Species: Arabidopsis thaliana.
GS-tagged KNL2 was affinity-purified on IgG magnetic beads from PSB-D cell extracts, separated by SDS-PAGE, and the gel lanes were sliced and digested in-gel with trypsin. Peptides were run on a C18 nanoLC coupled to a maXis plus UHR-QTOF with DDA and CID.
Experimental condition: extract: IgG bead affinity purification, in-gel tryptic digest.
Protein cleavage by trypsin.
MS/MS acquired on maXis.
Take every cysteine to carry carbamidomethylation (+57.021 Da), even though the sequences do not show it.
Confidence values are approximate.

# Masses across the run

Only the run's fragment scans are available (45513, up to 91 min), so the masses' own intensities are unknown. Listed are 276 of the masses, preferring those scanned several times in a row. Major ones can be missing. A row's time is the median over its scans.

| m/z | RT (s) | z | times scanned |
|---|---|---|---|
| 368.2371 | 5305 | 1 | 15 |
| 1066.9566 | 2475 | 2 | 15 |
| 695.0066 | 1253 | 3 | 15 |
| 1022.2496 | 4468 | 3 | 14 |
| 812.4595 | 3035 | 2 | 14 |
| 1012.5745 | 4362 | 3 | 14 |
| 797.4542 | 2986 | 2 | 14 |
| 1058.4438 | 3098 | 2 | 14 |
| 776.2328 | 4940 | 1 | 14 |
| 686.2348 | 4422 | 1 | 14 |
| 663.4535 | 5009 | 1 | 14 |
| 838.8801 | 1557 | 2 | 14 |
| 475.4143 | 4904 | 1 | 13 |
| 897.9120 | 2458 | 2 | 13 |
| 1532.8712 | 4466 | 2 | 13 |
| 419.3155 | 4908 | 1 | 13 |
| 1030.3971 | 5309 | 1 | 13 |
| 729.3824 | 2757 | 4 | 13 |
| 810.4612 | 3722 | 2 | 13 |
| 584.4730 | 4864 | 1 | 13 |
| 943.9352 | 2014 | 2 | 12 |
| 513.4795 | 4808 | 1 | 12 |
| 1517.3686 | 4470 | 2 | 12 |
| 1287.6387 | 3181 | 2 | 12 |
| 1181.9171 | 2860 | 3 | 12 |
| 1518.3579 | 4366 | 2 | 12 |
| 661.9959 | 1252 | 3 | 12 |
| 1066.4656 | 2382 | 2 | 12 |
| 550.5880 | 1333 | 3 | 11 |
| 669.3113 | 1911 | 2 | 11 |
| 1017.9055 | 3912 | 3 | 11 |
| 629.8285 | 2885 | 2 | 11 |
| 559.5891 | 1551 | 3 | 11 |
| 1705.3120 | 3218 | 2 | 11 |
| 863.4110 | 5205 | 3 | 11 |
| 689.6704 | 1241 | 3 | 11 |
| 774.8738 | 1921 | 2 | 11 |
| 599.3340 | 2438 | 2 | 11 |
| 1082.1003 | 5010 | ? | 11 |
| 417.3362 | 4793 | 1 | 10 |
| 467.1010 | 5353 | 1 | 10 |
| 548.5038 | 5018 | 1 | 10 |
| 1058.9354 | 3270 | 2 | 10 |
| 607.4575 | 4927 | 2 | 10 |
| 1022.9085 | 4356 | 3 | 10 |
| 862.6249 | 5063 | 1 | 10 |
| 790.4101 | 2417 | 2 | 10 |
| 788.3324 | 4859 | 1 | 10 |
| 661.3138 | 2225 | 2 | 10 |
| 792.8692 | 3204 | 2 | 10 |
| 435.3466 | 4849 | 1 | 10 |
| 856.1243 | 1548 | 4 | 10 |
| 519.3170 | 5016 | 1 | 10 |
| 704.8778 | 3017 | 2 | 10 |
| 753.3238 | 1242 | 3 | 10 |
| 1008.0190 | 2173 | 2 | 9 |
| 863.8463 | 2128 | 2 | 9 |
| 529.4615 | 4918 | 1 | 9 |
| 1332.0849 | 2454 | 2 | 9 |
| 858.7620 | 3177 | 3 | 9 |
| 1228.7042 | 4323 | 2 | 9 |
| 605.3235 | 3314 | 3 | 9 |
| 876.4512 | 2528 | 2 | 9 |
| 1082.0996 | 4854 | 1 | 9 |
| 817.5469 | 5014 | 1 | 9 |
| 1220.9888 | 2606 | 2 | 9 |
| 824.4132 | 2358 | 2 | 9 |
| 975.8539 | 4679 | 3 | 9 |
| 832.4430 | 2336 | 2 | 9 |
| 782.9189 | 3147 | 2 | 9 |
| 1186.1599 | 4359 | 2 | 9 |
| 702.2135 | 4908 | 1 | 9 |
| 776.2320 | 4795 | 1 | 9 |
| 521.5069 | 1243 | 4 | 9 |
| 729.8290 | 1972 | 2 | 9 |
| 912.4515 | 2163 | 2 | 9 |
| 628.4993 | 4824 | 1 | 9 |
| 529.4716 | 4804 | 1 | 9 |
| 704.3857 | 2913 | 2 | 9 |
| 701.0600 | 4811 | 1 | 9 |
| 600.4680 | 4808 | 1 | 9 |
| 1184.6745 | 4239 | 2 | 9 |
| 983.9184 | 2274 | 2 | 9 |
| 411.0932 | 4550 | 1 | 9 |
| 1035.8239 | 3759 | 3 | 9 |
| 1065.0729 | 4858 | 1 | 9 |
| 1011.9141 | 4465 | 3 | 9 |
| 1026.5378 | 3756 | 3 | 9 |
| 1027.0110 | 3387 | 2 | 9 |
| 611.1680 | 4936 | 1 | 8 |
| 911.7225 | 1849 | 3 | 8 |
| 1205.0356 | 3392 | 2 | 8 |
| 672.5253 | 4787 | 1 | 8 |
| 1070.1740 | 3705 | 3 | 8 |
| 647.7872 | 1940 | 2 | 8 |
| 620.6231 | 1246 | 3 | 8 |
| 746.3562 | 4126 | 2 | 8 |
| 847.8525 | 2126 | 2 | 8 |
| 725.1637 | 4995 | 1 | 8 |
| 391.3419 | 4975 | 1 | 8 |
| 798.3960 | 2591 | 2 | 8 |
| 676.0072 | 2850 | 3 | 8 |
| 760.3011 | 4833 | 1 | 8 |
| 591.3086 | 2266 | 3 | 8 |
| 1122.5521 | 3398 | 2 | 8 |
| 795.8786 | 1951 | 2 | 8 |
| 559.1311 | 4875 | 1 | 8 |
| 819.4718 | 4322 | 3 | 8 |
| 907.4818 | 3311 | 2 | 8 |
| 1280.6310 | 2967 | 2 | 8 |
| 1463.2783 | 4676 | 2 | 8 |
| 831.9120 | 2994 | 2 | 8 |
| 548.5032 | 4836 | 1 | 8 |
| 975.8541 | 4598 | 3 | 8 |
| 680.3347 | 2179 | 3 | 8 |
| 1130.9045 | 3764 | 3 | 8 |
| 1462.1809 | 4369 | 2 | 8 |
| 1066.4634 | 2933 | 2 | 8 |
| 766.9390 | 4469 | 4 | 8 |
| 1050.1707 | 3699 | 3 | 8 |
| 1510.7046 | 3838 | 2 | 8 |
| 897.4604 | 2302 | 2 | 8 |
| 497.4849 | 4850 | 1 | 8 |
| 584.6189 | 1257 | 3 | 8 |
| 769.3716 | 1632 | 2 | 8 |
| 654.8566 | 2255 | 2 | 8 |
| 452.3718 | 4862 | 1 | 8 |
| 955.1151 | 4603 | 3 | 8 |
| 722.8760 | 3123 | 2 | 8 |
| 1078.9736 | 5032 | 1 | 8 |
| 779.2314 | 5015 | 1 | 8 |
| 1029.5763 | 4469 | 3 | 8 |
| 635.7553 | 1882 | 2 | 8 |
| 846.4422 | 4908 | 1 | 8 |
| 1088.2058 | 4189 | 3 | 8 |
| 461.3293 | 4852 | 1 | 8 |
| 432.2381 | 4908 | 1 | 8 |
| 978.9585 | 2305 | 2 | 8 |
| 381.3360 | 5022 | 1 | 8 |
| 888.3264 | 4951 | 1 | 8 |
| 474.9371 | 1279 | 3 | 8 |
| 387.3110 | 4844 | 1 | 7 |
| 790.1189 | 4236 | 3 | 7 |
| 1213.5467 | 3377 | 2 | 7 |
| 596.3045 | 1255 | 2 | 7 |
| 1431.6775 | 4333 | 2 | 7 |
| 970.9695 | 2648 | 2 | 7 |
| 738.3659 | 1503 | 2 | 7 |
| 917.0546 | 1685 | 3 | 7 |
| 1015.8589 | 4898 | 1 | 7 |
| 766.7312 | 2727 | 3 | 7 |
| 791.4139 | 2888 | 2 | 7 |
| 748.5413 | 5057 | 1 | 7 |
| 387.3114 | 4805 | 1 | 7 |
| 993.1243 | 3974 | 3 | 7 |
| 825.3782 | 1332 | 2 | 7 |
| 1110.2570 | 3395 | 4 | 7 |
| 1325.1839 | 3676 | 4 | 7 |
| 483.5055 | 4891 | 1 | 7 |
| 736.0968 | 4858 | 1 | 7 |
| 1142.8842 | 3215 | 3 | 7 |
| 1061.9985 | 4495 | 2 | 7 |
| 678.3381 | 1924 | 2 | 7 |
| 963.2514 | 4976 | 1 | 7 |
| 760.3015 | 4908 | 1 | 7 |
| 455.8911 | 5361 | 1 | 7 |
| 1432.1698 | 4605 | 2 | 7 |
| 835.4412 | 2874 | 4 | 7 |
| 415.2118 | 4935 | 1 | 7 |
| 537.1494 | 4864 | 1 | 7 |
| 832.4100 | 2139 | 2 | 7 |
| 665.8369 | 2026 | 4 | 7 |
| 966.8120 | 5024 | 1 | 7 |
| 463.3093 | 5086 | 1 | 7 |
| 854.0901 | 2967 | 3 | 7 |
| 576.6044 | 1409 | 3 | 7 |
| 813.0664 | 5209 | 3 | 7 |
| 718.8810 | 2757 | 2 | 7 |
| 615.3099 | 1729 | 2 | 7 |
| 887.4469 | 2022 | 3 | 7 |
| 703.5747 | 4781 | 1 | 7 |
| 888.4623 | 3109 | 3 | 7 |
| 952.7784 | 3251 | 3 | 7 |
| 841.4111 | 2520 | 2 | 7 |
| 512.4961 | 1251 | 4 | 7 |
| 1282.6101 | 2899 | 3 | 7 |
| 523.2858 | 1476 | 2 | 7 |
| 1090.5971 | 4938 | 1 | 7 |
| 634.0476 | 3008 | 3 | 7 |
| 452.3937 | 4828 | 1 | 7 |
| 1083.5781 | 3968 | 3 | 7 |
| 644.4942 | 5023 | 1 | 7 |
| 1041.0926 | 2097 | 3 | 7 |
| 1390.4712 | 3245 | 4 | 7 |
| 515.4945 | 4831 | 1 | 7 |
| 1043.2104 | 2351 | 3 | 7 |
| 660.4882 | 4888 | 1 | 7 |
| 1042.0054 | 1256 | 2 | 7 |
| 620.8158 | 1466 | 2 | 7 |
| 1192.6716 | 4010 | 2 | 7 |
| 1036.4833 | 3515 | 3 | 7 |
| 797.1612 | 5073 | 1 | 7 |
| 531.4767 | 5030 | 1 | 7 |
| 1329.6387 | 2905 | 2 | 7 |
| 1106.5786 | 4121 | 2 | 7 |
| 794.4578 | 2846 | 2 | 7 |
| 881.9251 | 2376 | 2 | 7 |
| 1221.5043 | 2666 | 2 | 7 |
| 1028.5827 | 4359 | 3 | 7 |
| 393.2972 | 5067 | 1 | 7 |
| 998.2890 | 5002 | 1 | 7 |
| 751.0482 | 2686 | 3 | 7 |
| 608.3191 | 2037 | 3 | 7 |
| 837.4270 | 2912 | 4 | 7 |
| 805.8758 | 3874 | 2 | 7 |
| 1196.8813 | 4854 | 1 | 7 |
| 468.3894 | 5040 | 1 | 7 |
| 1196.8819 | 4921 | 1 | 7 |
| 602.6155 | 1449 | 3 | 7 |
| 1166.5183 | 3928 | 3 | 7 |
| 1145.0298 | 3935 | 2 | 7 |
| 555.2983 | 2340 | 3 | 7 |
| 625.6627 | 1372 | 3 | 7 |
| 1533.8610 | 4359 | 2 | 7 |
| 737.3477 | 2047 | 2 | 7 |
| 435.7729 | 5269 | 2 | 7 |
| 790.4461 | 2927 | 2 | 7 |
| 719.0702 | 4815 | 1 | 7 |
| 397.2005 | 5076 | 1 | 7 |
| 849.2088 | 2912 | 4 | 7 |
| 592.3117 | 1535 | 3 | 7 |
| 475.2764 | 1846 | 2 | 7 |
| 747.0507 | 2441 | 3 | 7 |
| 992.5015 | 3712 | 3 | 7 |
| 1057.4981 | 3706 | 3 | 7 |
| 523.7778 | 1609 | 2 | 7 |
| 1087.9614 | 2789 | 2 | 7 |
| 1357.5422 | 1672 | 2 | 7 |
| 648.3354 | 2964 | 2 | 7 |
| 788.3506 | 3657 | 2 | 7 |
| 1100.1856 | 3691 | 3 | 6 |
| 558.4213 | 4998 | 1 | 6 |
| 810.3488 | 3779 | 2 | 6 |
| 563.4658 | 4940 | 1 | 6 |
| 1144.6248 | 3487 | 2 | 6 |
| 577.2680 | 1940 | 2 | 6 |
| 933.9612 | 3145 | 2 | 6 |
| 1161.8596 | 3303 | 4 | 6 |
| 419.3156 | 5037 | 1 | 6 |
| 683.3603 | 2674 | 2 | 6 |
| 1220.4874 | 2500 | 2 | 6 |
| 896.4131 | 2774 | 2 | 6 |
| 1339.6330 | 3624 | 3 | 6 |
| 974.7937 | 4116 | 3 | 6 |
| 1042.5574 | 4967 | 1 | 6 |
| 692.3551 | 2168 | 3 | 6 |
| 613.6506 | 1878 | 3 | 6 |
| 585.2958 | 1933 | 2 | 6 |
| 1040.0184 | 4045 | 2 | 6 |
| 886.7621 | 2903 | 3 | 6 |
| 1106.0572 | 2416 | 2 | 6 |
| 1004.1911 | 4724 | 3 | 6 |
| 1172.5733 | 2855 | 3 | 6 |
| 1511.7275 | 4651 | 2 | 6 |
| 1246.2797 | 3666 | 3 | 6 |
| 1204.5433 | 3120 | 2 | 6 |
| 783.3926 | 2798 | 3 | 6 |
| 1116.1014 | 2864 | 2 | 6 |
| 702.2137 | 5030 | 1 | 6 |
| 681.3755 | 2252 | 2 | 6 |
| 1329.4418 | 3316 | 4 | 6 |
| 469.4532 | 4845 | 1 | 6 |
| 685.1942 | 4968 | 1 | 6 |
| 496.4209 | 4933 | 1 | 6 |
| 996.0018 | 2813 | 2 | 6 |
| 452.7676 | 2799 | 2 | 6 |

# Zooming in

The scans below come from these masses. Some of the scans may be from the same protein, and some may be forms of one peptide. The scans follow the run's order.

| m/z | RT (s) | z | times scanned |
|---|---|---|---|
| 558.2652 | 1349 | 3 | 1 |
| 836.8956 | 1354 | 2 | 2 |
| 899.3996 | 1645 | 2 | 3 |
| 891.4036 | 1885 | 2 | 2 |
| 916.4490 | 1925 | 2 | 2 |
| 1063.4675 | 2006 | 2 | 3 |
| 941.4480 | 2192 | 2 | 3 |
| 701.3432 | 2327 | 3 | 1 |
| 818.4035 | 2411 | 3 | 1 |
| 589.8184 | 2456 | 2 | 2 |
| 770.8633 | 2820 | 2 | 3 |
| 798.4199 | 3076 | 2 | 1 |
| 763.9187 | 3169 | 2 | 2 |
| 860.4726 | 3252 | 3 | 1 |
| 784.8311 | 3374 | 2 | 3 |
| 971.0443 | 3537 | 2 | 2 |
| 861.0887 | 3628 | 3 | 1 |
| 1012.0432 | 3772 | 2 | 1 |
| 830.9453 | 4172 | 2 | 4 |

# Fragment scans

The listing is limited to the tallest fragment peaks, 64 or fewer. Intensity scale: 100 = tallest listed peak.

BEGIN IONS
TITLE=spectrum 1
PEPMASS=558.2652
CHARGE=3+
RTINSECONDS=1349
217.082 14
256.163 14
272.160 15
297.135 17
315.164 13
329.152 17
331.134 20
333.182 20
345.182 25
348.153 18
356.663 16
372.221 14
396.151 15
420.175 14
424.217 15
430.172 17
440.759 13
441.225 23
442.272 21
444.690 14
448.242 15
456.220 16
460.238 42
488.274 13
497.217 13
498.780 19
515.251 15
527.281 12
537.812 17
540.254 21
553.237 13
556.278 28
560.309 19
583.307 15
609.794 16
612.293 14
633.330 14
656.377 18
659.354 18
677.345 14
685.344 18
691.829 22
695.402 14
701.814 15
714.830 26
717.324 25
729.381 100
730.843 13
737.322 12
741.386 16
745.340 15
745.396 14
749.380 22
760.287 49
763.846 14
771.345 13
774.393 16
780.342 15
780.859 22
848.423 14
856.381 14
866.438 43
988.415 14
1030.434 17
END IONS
Plausible peptides:
1. LASENEYHPATPSEK: 99%
From: Protein BONZAI 1 (C24_LOCUS26319, A0A5S9YGD6)
Fragment assignments:
272.16  b3
345.18  y3-H2O
430.17  internal EYH
460.24  y4
515.25  b5
729.38  y7
763.85  b14++
771.35  y14-H2O++
780.34  y14++
848.42  y8-H2O
866.44  y8

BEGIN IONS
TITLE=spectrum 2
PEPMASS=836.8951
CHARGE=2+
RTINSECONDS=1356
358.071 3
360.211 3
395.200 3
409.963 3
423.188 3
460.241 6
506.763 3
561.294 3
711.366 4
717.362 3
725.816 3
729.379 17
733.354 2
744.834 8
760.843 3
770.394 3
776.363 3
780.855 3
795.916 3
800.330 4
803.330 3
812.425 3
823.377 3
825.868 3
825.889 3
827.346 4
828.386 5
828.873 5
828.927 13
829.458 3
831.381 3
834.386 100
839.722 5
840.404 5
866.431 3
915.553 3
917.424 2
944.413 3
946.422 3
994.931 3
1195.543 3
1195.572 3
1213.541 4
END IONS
Same neutral mass as scan 1, at another charge and at about the same time. Shared peaks include that scan's y4, y7 and y8.
Plausible peptides:
1. LASENEYHPATPSEK: 90%
From: Protein BONZAI 1 (C24_LOCUS26319, A0A5S9YGD6)
Fragment assignments:
460.24  y4
561.29  y5
711.37  y7-H2O
729.38  y7
744.83  y13++
828.39  precursor-NH3++
866.43  y8
944.41  b8
1195.54  b11-H2O
1213.54  b11

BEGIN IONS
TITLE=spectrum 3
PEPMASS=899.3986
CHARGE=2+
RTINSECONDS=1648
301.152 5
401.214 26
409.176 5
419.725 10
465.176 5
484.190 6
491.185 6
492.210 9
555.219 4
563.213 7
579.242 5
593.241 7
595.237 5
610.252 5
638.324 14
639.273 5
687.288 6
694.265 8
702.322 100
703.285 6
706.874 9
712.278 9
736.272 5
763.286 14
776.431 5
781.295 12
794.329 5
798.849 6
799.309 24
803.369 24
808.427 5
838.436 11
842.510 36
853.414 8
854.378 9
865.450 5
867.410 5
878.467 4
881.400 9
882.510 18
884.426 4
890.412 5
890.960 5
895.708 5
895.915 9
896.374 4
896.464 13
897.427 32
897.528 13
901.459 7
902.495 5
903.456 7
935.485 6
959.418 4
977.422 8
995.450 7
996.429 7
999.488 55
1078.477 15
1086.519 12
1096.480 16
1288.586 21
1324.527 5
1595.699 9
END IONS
Plausible peptides:
1. TTGSYSDSPVTPGM[Oxidation]PER: 98%
From: Twinkle homolog protein, chloroplastic/mitochondrial (At1g30680, B5X582)
Fragment assignments:
401.21  y3
492.21  b5-H2O
579.24  b6-H2O
638.32  y6-CH4SO
694.27  b7-H2O
702.32  y6
712.28  b7
781.30  b8-H2O
799.31  b8
803.37  y7
838.44  y8-CH4SO
884.43  y8-H2O
977.42  b10-H2O
999.49  y9
1078.48  b11-H2O
1086.52  y10
1096.48  b11
1288.59  y12
1595.70  y15

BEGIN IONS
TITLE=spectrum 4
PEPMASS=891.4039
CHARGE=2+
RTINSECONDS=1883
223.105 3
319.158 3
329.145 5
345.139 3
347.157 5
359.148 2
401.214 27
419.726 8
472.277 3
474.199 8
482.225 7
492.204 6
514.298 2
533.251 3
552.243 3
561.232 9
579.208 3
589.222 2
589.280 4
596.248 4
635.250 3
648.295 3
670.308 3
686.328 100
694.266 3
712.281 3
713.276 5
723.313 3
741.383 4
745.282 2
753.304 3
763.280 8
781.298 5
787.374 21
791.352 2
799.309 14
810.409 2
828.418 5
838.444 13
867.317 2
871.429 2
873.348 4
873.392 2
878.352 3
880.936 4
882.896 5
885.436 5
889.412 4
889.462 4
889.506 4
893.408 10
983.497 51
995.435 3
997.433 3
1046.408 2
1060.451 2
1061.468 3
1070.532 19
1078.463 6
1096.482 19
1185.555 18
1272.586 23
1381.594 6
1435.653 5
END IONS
Compared with scan 3, the neutral mass is about 15.99 Da lighter. The peaks in common include scan 3's b7, b8, b11 and y3. Shifted by that mass: that scan's y6 to 686.33, y7 to 787.37, y9 to 983.50, y10 to 1070.53, y12 to 1272.59.
Plausible peptides:
1. TTGSYSDSPVTPGMPER: 99%
From: Twinkle homolog protein, chloroplastic/mitochondrial (At1g30680, B5X582)
Fragment assignments:
329.15  b4-H2O
347.16  b4
401.21  y3
492.20  b5-H2O
589.28  y5
686.33  y6
694.27  b7-H2O
712.28  b7
781.30  b8-H2O
787.37  y7
799.31  b8
878.35  b9-H2O
882.90  precursor-NH3++
983.50  y9
995.44  b10
1070.53  y10
1078.46  b11-H2O
1096.48  b11
1185.56  y11
1272.59  y12
1381.59  b14
1435.65  y13

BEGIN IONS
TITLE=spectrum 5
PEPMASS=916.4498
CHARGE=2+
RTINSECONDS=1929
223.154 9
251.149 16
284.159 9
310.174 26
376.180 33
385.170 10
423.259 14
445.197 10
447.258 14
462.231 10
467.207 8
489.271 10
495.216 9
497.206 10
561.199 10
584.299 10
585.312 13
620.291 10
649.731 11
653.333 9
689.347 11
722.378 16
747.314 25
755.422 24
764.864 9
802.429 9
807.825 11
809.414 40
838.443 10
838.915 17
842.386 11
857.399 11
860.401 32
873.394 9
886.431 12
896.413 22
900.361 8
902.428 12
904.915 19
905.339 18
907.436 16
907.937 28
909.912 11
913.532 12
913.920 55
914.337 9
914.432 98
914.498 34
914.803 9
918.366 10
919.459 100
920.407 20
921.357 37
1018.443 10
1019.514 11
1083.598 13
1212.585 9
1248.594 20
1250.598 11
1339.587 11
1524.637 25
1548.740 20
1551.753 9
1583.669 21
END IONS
Plausible peptides: not identified

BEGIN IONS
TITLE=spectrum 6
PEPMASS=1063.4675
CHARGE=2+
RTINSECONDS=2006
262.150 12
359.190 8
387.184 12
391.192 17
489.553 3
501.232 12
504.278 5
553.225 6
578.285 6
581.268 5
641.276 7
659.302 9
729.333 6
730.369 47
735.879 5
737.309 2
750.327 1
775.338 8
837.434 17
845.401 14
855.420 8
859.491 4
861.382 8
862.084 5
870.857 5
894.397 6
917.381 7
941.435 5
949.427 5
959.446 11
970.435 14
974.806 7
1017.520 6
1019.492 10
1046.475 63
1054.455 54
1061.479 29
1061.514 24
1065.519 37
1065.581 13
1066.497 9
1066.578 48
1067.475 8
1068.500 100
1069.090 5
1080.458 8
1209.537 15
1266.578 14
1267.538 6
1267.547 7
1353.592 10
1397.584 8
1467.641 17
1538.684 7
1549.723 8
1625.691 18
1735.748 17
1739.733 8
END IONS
Plausible peptides:
1. DASLNSANSGYSNDPELESR: 99%
From: hypothetical protein (AXX17_At5g17500, A0A178URH6)
Fragment assignments:
262.15  y2
359.19  a4
387.18  b4
391.19  y3
501.23  b5
504.28  y4
659.30  b7
730.37  y6
845.40  y7
861.38  y16-H2O++
917.38  b10
941.44  y8-H2O
959.45  y8
970.44  y18++
1046.48  y9
1054.46  precursor-H2O++
1080.46  b11
1209.54  y10
1266.58  y11
1353.59  y12
1467.64  y13
1538.68  y14
1625.69  y15
1735.75  b17
1739.73  y16

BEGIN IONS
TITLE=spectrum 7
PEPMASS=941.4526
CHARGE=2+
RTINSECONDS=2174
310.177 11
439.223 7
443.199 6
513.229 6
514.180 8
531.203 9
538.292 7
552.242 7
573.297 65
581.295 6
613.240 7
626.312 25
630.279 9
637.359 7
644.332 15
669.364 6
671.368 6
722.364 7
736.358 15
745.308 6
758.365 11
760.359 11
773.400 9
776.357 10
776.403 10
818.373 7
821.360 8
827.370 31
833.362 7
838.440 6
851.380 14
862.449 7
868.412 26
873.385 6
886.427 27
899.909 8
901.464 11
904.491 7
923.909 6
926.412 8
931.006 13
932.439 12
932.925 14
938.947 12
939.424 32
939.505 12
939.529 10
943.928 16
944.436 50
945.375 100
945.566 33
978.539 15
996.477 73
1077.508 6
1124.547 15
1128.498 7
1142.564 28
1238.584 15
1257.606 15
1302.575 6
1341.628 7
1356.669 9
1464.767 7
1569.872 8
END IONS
Plausible peptides:
1. ESLSNLNQPYYPTEAR: 90%
From: Protein BONZAI 1 (C24_LOCUS26319, A0A5S9YGD6)
Fragment assignments:
513.23  b5-H2O
552.24  internal QPYY
573.30  y5
626.31  b6-H2O
644.33  b6
736.36  y6
758.37  b7
868.41  b8-H2O
886.43  b8
932.44  precursor-H2O++
932.93  precursor-NH3++
996.48  y8
1124.55  y9
1238.58  y10

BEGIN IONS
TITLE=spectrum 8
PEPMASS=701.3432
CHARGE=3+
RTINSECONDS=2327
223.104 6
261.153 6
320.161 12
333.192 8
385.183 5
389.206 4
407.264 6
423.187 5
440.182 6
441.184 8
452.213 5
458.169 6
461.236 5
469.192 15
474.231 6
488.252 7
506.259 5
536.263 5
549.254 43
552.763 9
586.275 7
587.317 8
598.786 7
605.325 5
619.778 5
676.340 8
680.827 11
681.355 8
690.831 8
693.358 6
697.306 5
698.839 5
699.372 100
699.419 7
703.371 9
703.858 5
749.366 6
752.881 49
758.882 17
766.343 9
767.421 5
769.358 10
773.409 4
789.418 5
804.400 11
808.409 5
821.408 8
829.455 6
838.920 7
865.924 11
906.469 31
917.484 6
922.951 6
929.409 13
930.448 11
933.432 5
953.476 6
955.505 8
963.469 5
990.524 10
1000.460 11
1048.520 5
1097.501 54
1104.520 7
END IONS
Plausible peptides:
1. ELEDVELAVEDDKDIQNK: 90%
From: Cyclin-T1-4 (CYCT1-4, Q8GYM6)
Fragment assignments:
261.15  y2
469.19  b4-H2O
552.76  y9++
586.28  b5
697.31  b6-H2O
758.88  y13++
808.41  y14++
865.92  y15++
930.45  y16++
1104.52  y9

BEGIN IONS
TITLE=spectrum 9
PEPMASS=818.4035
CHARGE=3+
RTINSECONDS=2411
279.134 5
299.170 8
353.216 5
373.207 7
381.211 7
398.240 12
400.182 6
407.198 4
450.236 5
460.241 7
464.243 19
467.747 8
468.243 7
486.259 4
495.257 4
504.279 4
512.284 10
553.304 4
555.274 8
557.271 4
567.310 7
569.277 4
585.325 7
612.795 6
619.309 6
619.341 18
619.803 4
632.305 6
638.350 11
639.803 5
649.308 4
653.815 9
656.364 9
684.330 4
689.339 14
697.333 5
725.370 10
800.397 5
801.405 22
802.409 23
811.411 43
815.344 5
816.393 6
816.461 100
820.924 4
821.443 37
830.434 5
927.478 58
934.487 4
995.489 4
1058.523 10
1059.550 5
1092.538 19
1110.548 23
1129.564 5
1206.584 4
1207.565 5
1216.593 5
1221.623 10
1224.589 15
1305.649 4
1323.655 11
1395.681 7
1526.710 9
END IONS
Plausible peptides:
1. VTELHNVSDLESAMPQEISPEK: 90%
From: hypothetical protein (AXX17_At5g17500, A0A178URH6)
Fragment assignments:
373.21  y3
407.20  y7-NH3++
460.24  y4
464.24  y8++
619.31  b11++
653.82  b12-H2O++
689.34  b13-H2O++
830.43  y7
927.48  y8
995.49  b9
1058.52  y9
1129.56  y10
1216.59  y11
1395.68  b13
1526.71  b14

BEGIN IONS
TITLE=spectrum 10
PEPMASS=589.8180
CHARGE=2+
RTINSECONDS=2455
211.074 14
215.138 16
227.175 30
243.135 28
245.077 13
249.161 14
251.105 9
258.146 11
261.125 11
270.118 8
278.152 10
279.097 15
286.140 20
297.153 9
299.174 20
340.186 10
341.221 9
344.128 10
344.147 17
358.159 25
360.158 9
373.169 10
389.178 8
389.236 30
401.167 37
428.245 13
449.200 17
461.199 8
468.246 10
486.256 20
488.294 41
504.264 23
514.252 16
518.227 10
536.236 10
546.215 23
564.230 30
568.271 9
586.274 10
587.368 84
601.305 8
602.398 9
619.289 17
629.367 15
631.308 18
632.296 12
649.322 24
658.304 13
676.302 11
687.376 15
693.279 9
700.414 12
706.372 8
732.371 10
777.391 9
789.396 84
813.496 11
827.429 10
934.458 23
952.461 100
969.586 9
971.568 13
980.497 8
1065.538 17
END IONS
Plausible peptides:
1. ILYGLDDIEK: 99%
From: Twinkle homolog protein, chloroplastic/mitochondrial (At1g30680, B5X582)
Fragment assignments:
227.18  b2
258.15  y2-H2O
286.14  internal GLD
358.16  internal DIE
389.24  y3
401.17  internal GLDD
449.20  internal YGLD
486.26  y4-H2O
504.26  y4
619.29  y5
732.37  y6
789.40  y7
934.46  y8-H2O
952.46  y8
1065.54  y9

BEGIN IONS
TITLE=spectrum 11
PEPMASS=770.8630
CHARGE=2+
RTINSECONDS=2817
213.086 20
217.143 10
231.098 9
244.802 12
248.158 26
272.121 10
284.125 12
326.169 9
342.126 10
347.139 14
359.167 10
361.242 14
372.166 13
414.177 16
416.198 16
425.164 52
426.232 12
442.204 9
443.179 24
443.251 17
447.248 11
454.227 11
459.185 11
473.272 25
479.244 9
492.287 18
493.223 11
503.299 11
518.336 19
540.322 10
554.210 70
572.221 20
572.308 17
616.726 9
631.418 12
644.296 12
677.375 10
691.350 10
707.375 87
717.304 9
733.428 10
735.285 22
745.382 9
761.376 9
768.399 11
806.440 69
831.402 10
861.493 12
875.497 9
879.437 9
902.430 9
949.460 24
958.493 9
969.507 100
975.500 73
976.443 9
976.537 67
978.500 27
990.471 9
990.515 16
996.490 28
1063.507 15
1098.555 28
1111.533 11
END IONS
Plausible peptides:
1. [Gln->pyro-Glu]-QTETEYVSQMLTK: 99%
From: Twinkle homolog protein, chloroplastic/mitochondrial (At1g30680, B5X582)
Fragment assignments:
213.09  b2
231.10  internal TE
248.16  y2
342.13  b3
347.14  internal SQM
361.24  y3
425.16  b4-H2O
443.18  b4
492.29  y4
554.21  b5-H2O
572.22  b5
707.38  y6
735.29  b6
806.44  y7
969.51  y8
1098.56  y9

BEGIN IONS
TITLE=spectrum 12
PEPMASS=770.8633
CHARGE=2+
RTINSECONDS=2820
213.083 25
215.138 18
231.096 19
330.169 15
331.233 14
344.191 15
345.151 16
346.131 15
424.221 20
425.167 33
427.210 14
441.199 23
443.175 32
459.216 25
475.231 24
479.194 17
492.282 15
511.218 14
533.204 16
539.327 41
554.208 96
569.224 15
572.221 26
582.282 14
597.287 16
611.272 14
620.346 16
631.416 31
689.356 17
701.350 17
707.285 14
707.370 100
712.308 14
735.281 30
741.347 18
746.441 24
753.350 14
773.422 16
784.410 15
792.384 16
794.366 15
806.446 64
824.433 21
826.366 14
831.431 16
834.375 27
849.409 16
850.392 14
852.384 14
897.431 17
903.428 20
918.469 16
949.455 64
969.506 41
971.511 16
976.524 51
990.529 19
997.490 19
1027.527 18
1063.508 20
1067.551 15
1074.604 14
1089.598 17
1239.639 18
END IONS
The same precursor as scan 11 and at about the same time. The peaks in common include that scan's b4, b5, b6, y4, y6, y7 and y8.
Plausible peptides:
1. [Gln->pyro-Glu]-QTETEYVSQMLTK: 99%
From: Twinkle homolog protein, chloroplastic/mitochondrial (At1g30680, B5X582)
Fragment assignments:
425.17  b4-H2O
443.18  b4
492.28  y4
554.21  b5-H2O
572.22  b5
620.35  y5
689.36  y6-H2O
707.29  a6
707.37  y6
735.28  b6
806.45  y7
969.51  y8

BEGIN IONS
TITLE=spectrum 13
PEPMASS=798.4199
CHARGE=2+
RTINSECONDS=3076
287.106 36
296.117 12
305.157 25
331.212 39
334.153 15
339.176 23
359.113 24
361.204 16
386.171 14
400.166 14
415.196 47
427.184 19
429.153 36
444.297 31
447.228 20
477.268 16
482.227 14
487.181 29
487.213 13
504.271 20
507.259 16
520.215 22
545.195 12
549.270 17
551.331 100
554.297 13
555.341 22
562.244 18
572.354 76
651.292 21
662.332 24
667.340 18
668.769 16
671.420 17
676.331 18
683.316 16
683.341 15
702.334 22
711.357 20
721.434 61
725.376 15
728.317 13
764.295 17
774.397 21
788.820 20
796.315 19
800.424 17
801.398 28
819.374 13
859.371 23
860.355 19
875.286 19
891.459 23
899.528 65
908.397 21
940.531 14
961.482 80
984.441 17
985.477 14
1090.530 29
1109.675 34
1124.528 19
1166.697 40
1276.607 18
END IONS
Plausible peptides:
1. DENAGPLDLVQIGVR: 99%
From: Twinkle homolog protein, chloroplastic/mitochondrial (At1g30680, B5X582)
Fragment assignments:
331.21  y3
444.30  y4
487.18  b5
555.34  y10++
572.35  y5
671.42  y6
899.53  y8
908.40  b9-NH3
1109.68  y10
1166.70  y11

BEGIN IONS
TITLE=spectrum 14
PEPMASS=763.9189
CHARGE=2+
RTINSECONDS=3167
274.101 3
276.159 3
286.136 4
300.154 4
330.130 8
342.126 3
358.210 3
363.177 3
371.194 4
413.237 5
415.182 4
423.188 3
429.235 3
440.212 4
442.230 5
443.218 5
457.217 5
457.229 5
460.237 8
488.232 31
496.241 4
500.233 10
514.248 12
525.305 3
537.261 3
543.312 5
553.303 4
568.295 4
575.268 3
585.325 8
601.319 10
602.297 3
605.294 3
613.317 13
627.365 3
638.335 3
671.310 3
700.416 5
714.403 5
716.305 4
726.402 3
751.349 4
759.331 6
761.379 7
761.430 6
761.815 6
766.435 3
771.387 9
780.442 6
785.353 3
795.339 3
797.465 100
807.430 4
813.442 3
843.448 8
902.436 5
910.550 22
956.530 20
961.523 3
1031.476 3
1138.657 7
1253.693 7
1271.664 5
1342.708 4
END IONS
Plausible peptides:
1. ALADSIIELIPDEK: 99%
From: Phototropic-responsive NPH3 family protein NPY5 (NPY5, Q0WL52)
Fragment assignments:
274.10  internal ADS
276.16  y2
300.15  internal LAD
371.19  b4
429.24  internal DSII
440.21  b5-H2O
488.23  y4
553.30  b6-H2O
601.32  y5
714.40  y6
813.44  b8
843.45  y7
956.53  y8
1138.66  y10-H2O
1271.66  y11
1342.71  y12

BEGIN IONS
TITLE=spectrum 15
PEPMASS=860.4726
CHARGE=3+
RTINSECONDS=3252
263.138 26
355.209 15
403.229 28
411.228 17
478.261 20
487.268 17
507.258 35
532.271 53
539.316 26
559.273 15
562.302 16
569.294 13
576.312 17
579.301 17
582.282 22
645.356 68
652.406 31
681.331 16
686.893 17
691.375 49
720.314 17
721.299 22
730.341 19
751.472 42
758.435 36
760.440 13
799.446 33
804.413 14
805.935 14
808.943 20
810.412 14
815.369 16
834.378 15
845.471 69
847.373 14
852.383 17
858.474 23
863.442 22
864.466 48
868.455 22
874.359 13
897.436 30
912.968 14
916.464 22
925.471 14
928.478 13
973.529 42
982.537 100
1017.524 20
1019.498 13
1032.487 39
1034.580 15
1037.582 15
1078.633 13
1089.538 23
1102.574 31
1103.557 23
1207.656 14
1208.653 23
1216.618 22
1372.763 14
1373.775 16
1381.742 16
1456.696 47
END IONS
Plausible peptides:
1. SPPPQPPAPLPQPIQAVVSTLDTTK: 60%
2. something else: 40%
From: Trihelix transcription factor DF1 (DF1, Q9C6K3), if the peptide is right
Fragment assignments:
507.26  b5
686.89  y13++
799.45  y15++
864.47  y8
982.54  b10
1034.58  y10
1207.66  b12
1372.76  y13
1373.78  y13 isotope
Apparently also in the isolation window: VKPELALPVMSTDVEQSILEDLR/3 at m/z 861.46, with y3 403.23, y4 532.27, y5 645.36, b7 751.47, y7 845.47, y8 973.53, b10 1078.63, y9 1102.57, b13 1381.74

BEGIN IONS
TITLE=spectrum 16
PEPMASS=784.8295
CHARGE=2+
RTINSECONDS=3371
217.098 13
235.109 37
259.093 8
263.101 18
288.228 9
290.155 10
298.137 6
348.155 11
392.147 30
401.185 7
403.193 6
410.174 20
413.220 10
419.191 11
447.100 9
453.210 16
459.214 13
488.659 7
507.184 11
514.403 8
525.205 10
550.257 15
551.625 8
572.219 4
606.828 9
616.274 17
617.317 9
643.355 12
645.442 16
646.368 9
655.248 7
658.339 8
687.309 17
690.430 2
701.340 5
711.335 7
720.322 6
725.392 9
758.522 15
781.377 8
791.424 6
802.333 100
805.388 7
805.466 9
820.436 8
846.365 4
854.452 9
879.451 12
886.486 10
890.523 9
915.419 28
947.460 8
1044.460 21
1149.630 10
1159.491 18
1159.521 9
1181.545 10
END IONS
Plausible peptides:
1. DFFDEIDAYYDR: 99%
From: Twinkle homolog protein, chloroplastic/mitochondrial (At1g30680, B5X582)
Fragment assignments:
235.11  a2
263.10  b2
392.15  internal FDE
410.17  b3
453.21  y3
507.18  b4-H2O
525.21  b4
616.27  y4
687.31  y5
802.33  y6
915.42  y7
1044.46  y8
1159.49  y9

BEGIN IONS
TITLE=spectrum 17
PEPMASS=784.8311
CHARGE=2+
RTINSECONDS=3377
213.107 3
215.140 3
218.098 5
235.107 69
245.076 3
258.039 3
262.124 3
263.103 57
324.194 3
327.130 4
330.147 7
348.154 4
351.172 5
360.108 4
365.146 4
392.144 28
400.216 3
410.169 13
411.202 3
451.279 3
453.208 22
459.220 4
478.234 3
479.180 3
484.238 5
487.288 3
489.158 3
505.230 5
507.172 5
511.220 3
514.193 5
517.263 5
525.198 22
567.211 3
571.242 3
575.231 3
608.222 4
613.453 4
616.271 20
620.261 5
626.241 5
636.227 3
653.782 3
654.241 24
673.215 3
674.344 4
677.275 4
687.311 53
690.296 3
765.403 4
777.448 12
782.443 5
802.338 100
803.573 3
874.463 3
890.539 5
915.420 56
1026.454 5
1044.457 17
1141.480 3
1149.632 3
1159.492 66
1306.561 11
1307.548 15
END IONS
Same precursor as scan 16 and at about the same time. The peaks in common include that scan's b4, y3, y4, y5, y6, y7, y8 and y9.
Plausible peptides:
1. DFFDEIDAYYDR: 99%
From: Twinkle homolog protein, chloroplastic/mitochondrial (At1g30680, B5X582)
Fragment assignments:
235.11  a2
245.08  internal DE
263.10  b2
392.14  internal FDE
410.17  b3
453.21  y3
505.23  internal FDEI
525.20  b4
571.24  y9-H2O++
616.27  y4
626.24  a5
636.23  b5-H2O
653.78  y10++
654.24  b5
687.31  y5
802.34  y6
915.42  y7
1026.45  y8-H2O
1044.46  y8
1141.48  y9-H2O
1159.49  y9
1306.56  y10

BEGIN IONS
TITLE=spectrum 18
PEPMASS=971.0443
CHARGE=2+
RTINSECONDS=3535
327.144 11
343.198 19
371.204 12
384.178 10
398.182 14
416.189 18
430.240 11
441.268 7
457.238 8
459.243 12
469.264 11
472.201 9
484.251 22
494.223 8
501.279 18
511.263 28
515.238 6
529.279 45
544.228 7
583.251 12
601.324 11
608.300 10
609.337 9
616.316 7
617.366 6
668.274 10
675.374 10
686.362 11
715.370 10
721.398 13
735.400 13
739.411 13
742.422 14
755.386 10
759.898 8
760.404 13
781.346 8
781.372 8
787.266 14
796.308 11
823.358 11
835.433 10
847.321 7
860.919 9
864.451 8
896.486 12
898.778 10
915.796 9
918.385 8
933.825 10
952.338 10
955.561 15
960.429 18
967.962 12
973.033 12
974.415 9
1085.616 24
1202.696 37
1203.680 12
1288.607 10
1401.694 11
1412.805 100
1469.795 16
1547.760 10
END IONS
Plausible peptides:
1. WSALAPLPFELVISAAQK: 60%
2. something else: 40%
From: Coiled-coil protein (AN1_LOCUS23109, A0A654G420), if the peptide is right
Fragment assignments:
327.14  b3-H2O
343.20  internal SALA
501.28  a5
511.26  b5-H2O
529.28  b5
617.37  y6
721.40  b7-H2O
739.41  b7
742.42  y14++
1202.70  y11
1412.81  y13

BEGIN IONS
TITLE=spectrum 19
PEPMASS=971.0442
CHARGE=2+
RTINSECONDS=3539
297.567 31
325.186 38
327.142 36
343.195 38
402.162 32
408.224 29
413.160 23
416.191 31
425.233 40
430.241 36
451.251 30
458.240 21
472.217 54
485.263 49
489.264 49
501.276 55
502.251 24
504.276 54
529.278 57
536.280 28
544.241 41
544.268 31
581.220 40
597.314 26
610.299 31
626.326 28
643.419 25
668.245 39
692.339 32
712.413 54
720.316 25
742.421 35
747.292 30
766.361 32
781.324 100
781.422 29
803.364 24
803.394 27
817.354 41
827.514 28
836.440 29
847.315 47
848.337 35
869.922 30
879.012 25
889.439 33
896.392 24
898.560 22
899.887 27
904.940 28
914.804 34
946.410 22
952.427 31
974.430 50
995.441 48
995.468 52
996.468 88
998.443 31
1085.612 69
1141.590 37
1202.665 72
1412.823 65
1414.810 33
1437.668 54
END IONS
Plausible peptides:
1. WSALAPLPFELVISAAQK: 90%
From: Coiled-coil protein (AN1_LOCUS23109, A0A654G420)
Fragment assignments:
327.14  b3-H2O
430.24  a4
458.24  b4
504.28  y5
529.28  b5
626.33  b6
742.42  y14++
1202.67  y11
1412.82  y13

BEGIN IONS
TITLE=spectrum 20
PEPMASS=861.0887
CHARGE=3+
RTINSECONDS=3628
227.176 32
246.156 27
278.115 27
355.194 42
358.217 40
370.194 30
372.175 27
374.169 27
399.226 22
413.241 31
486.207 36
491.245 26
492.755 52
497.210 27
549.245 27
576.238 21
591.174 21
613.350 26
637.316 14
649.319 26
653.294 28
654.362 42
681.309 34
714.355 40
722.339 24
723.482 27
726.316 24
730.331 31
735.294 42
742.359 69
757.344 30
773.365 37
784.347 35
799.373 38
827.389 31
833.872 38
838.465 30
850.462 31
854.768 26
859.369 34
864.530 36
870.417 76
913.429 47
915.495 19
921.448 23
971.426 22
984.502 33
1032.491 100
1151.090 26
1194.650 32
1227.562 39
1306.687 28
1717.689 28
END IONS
Plausible peptides:
1. ITVEGIELEPLCDEIQDYFAAR: 90%
From: Twinkle homolog protein, chloroplastic/mitochondrial (At1g30680, B5X582)
Fragment assignments:
246.16  y2
372.18  internal ELE
399.23  internal VEGI
413.24  internal GIEL
613.35  b6
742.36  y6
799.37  y13++
870.42  y7
1032.49  y17-H2O++
1194.65  b11
1227.56  y10

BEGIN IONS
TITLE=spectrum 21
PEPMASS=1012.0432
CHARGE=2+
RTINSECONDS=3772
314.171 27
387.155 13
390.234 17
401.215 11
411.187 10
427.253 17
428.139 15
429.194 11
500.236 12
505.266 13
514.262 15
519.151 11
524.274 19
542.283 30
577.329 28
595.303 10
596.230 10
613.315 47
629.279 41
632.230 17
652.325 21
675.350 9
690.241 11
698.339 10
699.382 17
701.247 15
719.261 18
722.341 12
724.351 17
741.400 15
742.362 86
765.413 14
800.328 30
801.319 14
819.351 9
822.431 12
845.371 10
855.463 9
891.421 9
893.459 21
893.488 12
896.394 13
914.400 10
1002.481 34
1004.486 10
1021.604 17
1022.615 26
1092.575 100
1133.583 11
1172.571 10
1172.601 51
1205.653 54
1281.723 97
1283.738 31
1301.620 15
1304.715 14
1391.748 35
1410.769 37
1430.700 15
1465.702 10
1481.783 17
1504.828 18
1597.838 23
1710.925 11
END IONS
Plausible peptides:
1. EAILDAEPYPILGLFSFK: 90%
From: Twinkle homolog protein, chloroplastic/mitochondrial (At1g30680, B5X582)
Fragment assignments:
314.17  b3
427.25  b4
524.27  b5-H2O
542.28  b5
595.30  b6-H2O
613.32  b6
724.35  b7-H2O
741.40  y13++
742.36  b7
855.46  y15++
1002.48  b9
1021.60  y9
1281.72  y11
1410.77  y12
1481.78  y13
Apparently also in the isolation window: DENCLSVIAQQLFDSVGK/2 at m/z 1011.99, with y4 390.23, b4 519.15, b5 632.23, y6 652.33, b6 719.26, y7 765.41, y10 1092.58, y11 1205.65, y12 1304.72, y13 1391.75, y14 1504.83

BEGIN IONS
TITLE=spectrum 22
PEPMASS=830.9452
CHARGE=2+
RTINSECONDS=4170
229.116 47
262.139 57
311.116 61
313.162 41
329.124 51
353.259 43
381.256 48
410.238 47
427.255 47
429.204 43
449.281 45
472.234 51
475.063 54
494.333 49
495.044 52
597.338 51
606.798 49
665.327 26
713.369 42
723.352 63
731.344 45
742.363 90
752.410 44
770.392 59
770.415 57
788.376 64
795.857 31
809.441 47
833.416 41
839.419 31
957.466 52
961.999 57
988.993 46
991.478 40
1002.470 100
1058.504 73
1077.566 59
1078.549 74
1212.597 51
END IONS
Relative to scan 21, the neutral mass is about 362.20 Da lighter. Shared peaks include scan 21's b4, b7 and b9.
Plausible peptides:
1. EAILDAEPYPILGLF: 65%
2. something else: 35%
From: Twinkle homolog protein, chloroplastic/mitochondrial (At1g30680, B5X582), if the peptide is right
Fragment assignments:
427.26  b4
449.28  y4
742.36  b7
839.42  b8
1002.47  b9
1212.60  b11

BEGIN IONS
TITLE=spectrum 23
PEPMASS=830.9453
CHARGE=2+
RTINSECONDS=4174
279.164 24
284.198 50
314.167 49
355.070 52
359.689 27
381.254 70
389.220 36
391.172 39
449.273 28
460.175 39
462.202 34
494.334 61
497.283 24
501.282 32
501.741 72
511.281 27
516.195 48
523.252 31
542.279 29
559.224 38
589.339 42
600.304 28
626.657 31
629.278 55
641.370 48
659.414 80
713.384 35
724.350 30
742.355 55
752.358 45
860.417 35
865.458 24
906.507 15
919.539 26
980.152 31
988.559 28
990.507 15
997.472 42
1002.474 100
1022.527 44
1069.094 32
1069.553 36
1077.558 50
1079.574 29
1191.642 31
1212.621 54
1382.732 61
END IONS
Against scan 21, the neutral mass is about 362.20 Da lighter. Recurring here: scan 21's b3, b5, b7 and b9. Moved by the same mass: that scan's y9 to 659.41 (y6 here), y11 to 919.54 (y8 here).
Plausible peptides:
1. EAILDAEPYPILGLF: 85%
2. something else: 15%
From: Twinkle homolog protein, chloroplastic/mitochondrial (At1g30680, B5X582)
Fragment assignments:
284.20  internal ILG
314.17  b3
449.27  y4
494.33  internal PILGL
542.28  b5
659.41  y6
724.35  b7-H2O
742.36  b7
919.54  y8
1002.47  b9
1212.62  b11
1382.73  b13

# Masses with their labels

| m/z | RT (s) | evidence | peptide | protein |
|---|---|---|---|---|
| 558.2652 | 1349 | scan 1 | LASENEYHPATPSEK | Protein BONZAI 1 (A0A5S9YGD6) |
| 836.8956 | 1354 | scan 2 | LASENEYHPATPSEK | Protein BONZAI 1 (A0A5S9YGD6) |
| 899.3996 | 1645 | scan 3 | TTGSYSDSPVTPGM[Oxidation]PER | At1g30680 |
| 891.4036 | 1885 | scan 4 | TTGSYSDSPVTPGMPER | At1g30680 |
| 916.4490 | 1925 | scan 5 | unlabelled | - |
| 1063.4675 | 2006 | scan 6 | DASLNSANSGYSNDPELESR | hypothetical protein (A0A178URH6) |
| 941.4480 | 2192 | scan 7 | ESLSNLNQPYYPTEAR | Protein BONZAI 1 (A0A5S9YGD6) |
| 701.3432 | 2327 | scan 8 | ELEDVELAVEDDKDIQNK | CYCT1-4 |
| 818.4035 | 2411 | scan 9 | VTELHNVSDLESAMPQEISPEK | hypothetical protein (A0A178URH6) |
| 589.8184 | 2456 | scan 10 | ILYGLDDIEK | At1g30680 |
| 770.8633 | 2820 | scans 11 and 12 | [Gln->pyro-Glu]-QTETEYVSQMLTK | At1g30680 |
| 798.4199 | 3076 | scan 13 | DENAGPLDLVQIGVR | At1g30680 |
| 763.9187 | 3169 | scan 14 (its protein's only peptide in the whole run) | ALADSIIELIPDEK | NPY5 (rests on one peptide) |
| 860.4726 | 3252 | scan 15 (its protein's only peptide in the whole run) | SPPPQPPAPLPQPIQAVVSTLDTTK (uncertain) | DF1, if the peptide is right (rests on one peptide) |
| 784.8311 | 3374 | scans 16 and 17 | DFFDEIDAYYDR | At1g30680 |
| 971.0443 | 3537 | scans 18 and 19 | WSALAPLPFELVISAAQK | Coiled-coil protein (A0A654G420) |
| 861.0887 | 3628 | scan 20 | ITVEGIELEPLCDEIQDYFAAR | At1g30680 |
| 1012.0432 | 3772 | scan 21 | EAILDAEPYPILGLFSFK | At1g30680 |
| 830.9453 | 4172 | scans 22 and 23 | EAILDAEPYPILGLF | At1g30680 |

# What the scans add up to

- Scans 1, 2 and 7: 2 peptides of Protein BONZAI 1 (C24_LOCUS26319, A0A5S9YGD6). These scans cover residues 274-289 and 336-350 of its 1350 residues.
- Scans 3, 4, 10, 11, 12, 13, 16, 17, 20, 21 and 23: 8 peptides of Twinkle homolog protein, chloroplastic/mitochondrial (At1g30680, B5X582). These scans cover residues 194-215, 269-278, 400-429, 586-598, 653-667 and 687-703 of its 709 residues. Scan 22 may belong here too.
- Scans 6 and 9: 2 peptides of hypothetical protein (AXX17_At5g17500, A0A178URH6). These scans cover residues 339-358 and 552-573 of its 758 residues.